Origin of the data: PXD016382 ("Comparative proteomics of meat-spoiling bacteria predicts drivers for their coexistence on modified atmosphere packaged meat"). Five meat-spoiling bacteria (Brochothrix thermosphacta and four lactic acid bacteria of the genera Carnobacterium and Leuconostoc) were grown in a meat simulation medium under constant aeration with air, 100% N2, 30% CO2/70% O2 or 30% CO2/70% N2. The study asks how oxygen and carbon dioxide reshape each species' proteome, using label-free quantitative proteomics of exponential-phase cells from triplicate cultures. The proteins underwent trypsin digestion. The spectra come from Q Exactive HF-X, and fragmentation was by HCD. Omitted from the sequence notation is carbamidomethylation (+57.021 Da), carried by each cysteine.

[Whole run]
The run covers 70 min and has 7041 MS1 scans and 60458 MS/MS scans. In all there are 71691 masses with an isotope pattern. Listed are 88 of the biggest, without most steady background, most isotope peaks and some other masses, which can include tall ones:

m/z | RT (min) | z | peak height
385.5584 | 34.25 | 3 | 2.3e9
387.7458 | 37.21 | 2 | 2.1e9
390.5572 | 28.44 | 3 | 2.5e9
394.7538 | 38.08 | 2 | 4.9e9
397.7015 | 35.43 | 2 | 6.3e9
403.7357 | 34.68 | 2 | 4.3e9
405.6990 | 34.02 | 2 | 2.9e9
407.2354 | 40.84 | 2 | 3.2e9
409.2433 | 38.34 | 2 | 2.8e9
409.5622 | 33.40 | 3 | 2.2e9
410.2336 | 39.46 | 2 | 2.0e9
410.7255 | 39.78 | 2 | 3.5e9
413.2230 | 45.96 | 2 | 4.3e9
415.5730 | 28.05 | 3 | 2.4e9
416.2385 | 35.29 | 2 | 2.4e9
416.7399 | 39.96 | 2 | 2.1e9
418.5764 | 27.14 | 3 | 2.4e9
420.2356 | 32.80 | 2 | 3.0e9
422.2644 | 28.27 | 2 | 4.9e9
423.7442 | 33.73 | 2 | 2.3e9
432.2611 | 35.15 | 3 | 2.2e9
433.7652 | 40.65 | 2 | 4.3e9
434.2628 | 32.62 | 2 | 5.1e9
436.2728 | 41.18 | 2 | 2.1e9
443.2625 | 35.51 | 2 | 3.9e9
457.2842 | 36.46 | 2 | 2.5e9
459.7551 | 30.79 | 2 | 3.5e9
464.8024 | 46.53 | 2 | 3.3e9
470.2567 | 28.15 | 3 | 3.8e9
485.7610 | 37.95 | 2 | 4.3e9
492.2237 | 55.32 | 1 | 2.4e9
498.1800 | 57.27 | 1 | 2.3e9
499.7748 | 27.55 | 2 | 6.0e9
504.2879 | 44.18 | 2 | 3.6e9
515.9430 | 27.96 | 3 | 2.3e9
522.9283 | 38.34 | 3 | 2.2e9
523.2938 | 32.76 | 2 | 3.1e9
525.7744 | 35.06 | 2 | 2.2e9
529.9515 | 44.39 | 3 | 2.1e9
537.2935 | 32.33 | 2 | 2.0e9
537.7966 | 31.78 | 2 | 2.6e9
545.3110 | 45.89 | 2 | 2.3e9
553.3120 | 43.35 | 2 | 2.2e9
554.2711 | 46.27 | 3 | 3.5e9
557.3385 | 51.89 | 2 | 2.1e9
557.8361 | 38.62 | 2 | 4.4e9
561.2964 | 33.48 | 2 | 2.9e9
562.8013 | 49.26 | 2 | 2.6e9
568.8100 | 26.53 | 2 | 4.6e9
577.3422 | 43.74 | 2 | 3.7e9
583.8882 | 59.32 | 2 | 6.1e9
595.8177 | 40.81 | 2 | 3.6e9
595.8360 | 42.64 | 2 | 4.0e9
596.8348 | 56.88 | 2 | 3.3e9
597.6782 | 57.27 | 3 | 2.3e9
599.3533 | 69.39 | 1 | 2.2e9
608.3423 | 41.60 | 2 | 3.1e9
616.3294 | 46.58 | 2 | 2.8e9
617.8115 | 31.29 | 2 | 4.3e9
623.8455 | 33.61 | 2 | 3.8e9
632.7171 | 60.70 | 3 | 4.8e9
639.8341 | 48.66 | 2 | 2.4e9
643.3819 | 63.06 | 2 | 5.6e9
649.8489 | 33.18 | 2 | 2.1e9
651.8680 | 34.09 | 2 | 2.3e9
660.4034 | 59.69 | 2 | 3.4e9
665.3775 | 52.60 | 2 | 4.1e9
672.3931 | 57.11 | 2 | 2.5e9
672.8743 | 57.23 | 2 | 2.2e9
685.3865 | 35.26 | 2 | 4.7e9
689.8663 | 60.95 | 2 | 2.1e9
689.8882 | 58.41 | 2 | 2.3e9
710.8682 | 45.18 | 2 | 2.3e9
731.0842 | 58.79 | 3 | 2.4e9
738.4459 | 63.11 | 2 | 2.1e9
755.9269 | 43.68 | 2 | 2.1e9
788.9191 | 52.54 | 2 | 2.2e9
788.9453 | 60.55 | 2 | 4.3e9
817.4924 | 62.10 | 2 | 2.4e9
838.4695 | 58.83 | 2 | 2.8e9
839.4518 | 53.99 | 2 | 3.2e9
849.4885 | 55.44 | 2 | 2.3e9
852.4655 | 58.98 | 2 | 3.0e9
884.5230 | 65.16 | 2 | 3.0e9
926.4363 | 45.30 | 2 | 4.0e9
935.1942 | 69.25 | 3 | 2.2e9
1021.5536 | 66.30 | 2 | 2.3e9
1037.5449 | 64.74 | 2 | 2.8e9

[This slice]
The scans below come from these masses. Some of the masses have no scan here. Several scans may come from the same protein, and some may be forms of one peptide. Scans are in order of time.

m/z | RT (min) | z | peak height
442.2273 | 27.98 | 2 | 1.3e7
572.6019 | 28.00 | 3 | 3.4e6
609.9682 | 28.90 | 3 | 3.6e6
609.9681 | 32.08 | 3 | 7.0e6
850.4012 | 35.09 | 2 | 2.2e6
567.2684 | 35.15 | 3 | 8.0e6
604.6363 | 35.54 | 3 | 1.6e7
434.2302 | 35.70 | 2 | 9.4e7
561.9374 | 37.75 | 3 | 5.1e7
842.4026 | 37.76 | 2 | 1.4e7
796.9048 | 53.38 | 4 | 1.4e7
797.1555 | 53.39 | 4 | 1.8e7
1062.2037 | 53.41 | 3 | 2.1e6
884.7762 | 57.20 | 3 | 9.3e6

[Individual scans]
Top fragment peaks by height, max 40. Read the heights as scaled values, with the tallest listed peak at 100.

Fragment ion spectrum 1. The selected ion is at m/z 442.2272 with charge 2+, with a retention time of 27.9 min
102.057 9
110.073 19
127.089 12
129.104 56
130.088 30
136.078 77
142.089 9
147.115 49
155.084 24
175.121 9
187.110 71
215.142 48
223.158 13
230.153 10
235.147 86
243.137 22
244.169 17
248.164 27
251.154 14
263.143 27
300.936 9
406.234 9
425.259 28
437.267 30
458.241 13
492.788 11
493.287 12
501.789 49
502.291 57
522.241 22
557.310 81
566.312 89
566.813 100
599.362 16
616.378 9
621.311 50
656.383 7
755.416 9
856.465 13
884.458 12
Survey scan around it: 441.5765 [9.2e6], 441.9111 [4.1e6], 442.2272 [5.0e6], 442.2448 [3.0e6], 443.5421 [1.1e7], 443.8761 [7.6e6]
Peak annotations:
- 235.15: a2
- 136.08: Imm-Y
- 621.31: y5
- 263.14: b2
- 522.24: y4
- 175.12: y1
Best candidate: YVVAEM(ox)R
Conf.: 0.98
From: Phosphoglucosamine mutase (glmM, A0A1D2JTH2)

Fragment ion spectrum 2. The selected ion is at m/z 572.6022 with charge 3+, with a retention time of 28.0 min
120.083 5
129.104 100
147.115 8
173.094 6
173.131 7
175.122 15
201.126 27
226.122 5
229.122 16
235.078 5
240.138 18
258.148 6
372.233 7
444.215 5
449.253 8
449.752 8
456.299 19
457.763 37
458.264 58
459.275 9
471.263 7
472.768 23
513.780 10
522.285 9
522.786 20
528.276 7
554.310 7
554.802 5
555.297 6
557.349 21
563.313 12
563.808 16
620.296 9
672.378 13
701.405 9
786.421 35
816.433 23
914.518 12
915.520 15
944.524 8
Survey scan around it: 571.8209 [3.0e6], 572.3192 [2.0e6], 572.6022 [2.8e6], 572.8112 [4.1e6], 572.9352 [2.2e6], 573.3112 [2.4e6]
Peak annotations:
- 620.30: y10++
- 147.12: y1
- 258.15: y2-NH3
- 235.08: b2
Best candidate: M(ox)SELADQM(ox)DKYPQK
Conf.: 0.60
From: Phosphoglucosamine mutase (glmM, A0A1D2JTH2), if the peptide is right

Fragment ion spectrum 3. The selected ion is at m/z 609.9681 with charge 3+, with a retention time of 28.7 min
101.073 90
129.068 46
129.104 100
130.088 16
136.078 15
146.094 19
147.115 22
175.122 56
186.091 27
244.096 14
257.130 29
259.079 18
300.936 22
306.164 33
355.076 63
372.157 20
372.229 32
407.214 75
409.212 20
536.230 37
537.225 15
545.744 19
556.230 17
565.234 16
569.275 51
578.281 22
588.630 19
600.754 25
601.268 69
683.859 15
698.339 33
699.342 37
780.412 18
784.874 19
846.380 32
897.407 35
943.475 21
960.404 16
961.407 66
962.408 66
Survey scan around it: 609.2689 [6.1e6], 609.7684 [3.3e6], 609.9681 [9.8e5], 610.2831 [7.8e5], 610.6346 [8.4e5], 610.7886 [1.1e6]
Peak annotations:
- 372.23: y3
- 147.12: y1
- 784.87: y13++
- 588.63: p-CH4SO+++
- 130.09: y1-NH3
- 136.08: Imm-Y
Best candidate: KMSELADQM(ox)DKYPQK
Conf.: 0.55
From: Phosphoglucosamine mutase (glmM, A0A1D2JTH2), if the peptide is right

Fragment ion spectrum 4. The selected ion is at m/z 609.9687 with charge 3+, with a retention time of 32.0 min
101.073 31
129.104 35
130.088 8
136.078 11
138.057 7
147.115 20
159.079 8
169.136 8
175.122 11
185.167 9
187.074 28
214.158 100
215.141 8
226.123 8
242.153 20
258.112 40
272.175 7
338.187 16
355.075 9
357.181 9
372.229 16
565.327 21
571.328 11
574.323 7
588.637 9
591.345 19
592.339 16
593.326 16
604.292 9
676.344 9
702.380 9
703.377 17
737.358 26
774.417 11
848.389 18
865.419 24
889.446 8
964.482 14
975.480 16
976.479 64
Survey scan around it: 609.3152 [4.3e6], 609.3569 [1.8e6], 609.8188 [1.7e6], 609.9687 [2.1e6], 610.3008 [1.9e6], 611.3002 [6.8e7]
Peak annotations:
- 147.12: y1
- 372.23: y3
- 136.08: Imm-Y
- 604.29: p-NH3+++
- 676.34: b6
- 130.09: y1-NH3
Best candidate: KM(ox)SELADQMDKYPQK
Conf.: 0.35
Close rivals: KMSELADQM(ox)DKYPQK - 0.25
These differ only in where the modification sits.
From: Phosphoglucosamine mutase (glmM, A0A1D2JTH2), if the peptide is right

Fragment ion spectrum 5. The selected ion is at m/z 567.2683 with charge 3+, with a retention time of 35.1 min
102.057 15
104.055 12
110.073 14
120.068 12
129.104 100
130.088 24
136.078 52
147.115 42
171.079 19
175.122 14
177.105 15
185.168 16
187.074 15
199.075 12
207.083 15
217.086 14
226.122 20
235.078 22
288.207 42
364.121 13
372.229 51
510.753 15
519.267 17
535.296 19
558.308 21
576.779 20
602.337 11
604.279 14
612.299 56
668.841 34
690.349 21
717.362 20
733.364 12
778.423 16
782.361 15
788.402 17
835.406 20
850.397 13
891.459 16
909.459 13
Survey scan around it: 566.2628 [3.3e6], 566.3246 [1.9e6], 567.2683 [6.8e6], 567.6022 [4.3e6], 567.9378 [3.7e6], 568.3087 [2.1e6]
Peak annotations:
- 129.10: y1-H2O
- 612.30: y10++
- 136.08: Imm-Y
- 372.23: y3
- 147.12: y1
- 668.84: y11++
- 130.09: y1-NH3
- 235.08: b2
- 226.12: PQ internal
- 576.78: y9++
- 171.08: b2-CH4SO
- 535.30: y4
- 519.27: y8++
- 891.46: y7-H2O
- 778.42: y6
- 187.07: AD internal
- 102.06: Imm-E
- 207.08: a2
- 510.75: y8-NH3++
- 217.09: SE internal
- 364.12: b3
- 909.46: y7
- 850.40: p++
- 199.08: SE-H2O internal
- 104.06: Imm-M
- 733.36: y12++
Best candidate: M(ox)SELADQMDKYPQK
Conf.: 0.99
From: Phosphoglucosamine mutase (glmM, A0A1D2JTH2)

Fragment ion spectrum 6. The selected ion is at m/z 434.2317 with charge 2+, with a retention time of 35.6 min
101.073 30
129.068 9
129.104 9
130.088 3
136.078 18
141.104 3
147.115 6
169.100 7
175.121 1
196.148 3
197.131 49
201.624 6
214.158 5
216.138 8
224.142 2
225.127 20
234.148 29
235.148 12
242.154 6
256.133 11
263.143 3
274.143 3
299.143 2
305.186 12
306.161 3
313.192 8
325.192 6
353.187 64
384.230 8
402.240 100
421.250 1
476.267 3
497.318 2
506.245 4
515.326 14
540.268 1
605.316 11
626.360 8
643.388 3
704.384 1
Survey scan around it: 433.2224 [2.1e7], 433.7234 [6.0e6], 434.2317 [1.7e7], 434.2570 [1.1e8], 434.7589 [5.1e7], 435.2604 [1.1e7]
Compared with scan 1, the neutral mass is about 15.99 Da lighter. Shared peaks include scan 1's b2 and y1. Moved by the same mass: scan 1's y4 to 506.25, y5 to 605.32.
Peak annotations:
- 136.08: Imm-Y
- 235.15: a2
- 605.32: y5
- 506.25: y4
- 306.16: y2
- 263.14: b2
- 704.38: y6
- 175.12: y1
Best candidate: YVVAEMR
Conf.: 0.90
From: Phosphoglucosamine mutase (glmM, A0A1D2JTH2)

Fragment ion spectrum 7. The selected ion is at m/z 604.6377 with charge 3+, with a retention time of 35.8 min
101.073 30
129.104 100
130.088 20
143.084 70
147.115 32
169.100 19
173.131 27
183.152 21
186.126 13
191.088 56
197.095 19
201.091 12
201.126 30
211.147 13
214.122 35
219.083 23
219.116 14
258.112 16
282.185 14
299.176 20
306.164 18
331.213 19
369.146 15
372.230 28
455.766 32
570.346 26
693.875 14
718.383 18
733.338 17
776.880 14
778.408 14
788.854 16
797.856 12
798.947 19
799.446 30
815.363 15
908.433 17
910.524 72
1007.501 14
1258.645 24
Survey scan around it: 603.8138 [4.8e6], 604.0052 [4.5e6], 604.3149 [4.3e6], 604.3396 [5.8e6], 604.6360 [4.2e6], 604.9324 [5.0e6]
Compared with scan 5, this peptide measures about 112.11 Da heavier. Recurring here: that scan's y1, y3 and y6.
Peak annotations:
- 147.12: y1
- 372.23: y3
- 130.09: y1-NH3
- 776.88: y13++
- 778.41: y6
Best candidate: KMSELADQMDKYPQK
Conf.: 0.90
From: Phosphoglucosamine mutase (glmM, A0A1D2JTH2)

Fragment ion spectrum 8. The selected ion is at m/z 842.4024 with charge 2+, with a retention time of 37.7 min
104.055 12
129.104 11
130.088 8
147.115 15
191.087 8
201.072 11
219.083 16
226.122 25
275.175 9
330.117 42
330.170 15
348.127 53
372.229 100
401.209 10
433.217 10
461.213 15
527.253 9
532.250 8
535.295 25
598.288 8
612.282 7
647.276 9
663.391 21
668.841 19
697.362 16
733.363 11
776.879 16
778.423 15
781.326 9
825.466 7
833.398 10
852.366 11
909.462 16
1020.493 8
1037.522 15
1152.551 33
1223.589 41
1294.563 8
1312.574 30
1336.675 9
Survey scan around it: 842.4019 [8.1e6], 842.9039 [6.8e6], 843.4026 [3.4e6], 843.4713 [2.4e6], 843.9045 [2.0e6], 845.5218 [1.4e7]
Relative to scan 5, the neutral mass is about 15.99 Da lighter. The peaks in common include scan 5's y1, y3, y4, y6, y7, y11++ and y12++. Shifted by that mass: that scan's b2 to 219.08, b3 to 348.13.
Peak annotations:
- 372.23: y3
- 348.13: b3
- 330.12: b3-H2O
- 1223.59: y10
- 1152.55: y9
- 1312.57: b11
- 535.30: y4
- 226.12: PQ internal
- 663.39: y5
- 668.84: y11++
- 909.46: y7
- 776.88: y13++
- 219.08: b2
- 1037.52: y8
- 147.12: y1
- 461.21: b4
- 330.17: SEL internal
- 778.42: y6
- 104.06: Imm-M
- 201.07: b2-H2O
- 129.10: y1-H2O
- 733.36: y12++
- 433.22: a4
- 833.40: p-H2O++
- 401.21: SELA internal
- 275.18: y2
- 647.28: b6
- 1336.68: y11
- 1294.56: b11-H2O
- 532.25: b5
- 191.09: a2
- 130.09: y1-NH3
- 1020.49: y8-NH3
Best candidate: MSELADQMDKYPQK
Conf.: 0.99
From: Phosphoglucosamine mutase (glmM, A0A1D2JTH2)

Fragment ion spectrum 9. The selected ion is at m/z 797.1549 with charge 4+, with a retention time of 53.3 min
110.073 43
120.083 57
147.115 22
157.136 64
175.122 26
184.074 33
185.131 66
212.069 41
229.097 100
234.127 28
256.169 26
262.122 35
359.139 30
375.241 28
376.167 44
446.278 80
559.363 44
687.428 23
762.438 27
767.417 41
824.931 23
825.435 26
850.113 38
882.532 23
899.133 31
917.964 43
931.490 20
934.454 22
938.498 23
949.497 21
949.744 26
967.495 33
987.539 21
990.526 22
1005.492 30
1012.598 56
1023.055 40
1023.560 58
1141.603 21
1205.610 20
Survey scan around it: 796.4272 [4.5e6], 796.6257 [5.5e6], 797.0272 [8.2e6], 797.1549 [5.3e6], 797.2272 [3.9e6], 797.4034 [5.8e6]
Peak annotations:
- 229.10: b2
- 120.08: Imm-F
- 376.17: b3
- 110.07: Imm-H
- 212.07: b2-NH3
- 850.11: y25+++
- 262.12: FGG internal
- 899.13: y26+++
- 359.14: b3-NH3
- 147.12: y1
Best candidate: NNFNFGGEQSGHIVLLDHNTTGDGMLVAVK as its M+1 isotope
Conf.: 0.55
From: Phosphoglucosamine mutase (glmM, A0A1D2JTH2), if the peptide is right

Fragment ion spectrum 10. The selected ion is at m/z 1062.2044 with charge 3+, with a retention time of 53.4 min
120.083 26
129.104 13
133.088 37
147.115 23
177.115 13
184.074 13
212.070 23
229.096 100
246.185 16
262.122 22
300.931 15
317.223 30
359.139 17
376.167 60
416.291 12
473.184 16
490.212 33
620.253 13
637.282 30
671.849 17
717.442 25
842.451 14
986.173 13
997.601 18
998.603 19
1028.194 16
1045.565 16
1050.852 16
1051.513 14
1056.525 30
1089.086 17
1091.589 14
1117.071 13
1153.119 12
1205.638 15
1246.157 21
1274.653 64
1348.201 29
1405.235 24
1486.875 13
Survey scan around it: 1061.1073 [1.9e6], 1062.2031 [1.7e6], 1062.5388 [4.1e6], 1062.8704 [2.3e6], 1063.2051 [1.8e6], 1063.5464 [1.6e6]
Peak annotations:
- 229.10: b2
- 1274.65: y25++
- 376.17: b3
- 490.21: b4
- 1056.53: p-NH3+++
- 317.22: y3
- 637.28: b5
- 1348.20: y26++
- 120.08: Imm-F
- 717.44: y7
- 212.07: b2-NH3
- 147.12: y1
- 262.12: NF internal
- 1246.16: y24++
- 359.14: b3-NH3
- 671.85: y13++
- 1089.09: y21++
- 473.18: b4-NH3
- 246.19: y2
- 1045.57: y20++
- 1205.64: y12
- 1091.59: y11
- 842.45: y16++
- 986.17: y28+++
- 620.25: b5-NH3
- 129.10: y1-H2O
- 1153.12: y22++
- 416.29: y4
Best candidate: NNFNFGGEQSGHIVLLDHNTTGDGMLVAVK
Conf.: 0.99
From: Phosphoglucosamine mutase (glmM, A0A1D2JTH2)

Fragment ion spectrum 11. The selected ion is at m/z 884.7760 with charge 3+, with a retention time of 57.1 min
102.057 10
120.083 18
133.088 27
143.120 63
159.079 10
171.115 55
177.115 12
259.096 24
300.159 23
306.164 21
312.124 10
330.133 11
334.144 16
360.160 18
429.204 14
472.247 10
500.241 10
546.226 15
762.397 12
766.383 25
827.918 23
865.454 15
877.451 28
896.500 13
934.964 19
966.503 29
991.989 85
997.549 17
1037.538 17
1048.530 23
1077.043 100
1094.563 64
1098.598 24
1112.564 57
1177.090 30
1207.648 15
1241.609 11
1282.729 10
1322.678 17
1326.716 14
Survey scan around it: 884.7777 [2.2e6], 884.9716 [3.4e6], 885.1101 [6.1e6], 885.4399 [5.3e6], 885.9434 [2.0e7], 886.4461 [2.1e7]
Peak annotations:
- 1077.04: y19++
- 991.99: y17++
- 143.12: a2
- 1112.56: y20++
- 171.12: b2
- 1177.09: y21++
- 877.45: y15++
- 766.38: b8-H2O
- 259.10: EE internal
- 1048.53: y18++
- 827.92: y14++
- 300.16: b3
- 306.16: y2
- 934.96: y16++
- 429.20: b4
- 762.40: y13++
- 330.13: EEA internal
- 1241.61: y22++
- 102.06: Imm-E
- 500.24: b5
- 472.25: a5
- 312.12: EEA-H2O internal
Best candidate: GLEEAGINDVMTQVGDRYVVAEMR
Conf.: 0.90
From: Phosphoglucosamine mutase (glmM, A0A1D2JTH2)
Probable co-eluting peptide: SAVGQDLTTYITFAGPK, charge 2, m/z 884.97; its peaks: b2 159.08, y8 896.50, y9 997.55, y10 1098.60, y12 1326.72

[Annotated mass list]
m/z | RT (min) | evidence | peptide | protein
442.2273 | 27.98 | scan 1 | YVVAEM(ox)R | glmM
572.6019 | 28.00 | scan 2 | M(ox)SELADQM(ox)DKYPQK (uncertain) | glmM, if the peptide is right
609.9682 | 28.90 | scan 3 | KMSELADQM(ox)DKYPQK (uncertain) | glmM, if the peptide is right
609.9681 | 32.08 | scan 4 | KM(ox)SELADQMDKYPQK (only a guess) | glmM, if the peptide is right
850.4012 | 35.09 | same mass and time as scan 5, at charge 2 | M(ox)SELADQMDKYPQK | glmM
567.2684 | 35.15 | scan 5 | M(ox)SELADQMDKYPQK | glmM
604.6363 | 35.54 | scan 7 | KMSELADQMDKYPQK | glmM
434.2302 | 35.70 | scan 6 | YVVAEMR | glmM
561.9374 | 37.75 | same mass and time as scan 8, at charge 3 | MSELADQMDKYPQK | glmM
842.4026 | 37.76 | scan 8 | MSELADQMDKYPQK | glmM
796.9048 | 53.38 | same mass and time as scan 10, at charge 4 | NNFNFGGEQSGHIVLLDHNTTGDGMLVAVK | glmM
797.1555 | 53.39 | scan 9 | NNFNFGGEQSGHIVLLDHNTTGDGMLVAVK as its M+1 isotope (uncertain) | glmM, if the peptide is right
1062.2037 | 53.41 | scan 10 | NNFNFGGEQSGHIVLLDHNTTGDGMLVAVK | glmM
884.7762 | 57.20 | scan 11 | GLEEAGINDVMTQVGDRYVVAEMR | glmM

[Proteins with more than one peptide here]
- Scans 1, 5, 6, 7, 8, 10 and 11: 5 peptides of Phosphoglucosamine mutase (glmM, A0A1D2JTH2). These scans cover residues 295-318, 320-349 and 360-374 of its 449 residues. Scans 2, 3, 4 and 9 may belong here too.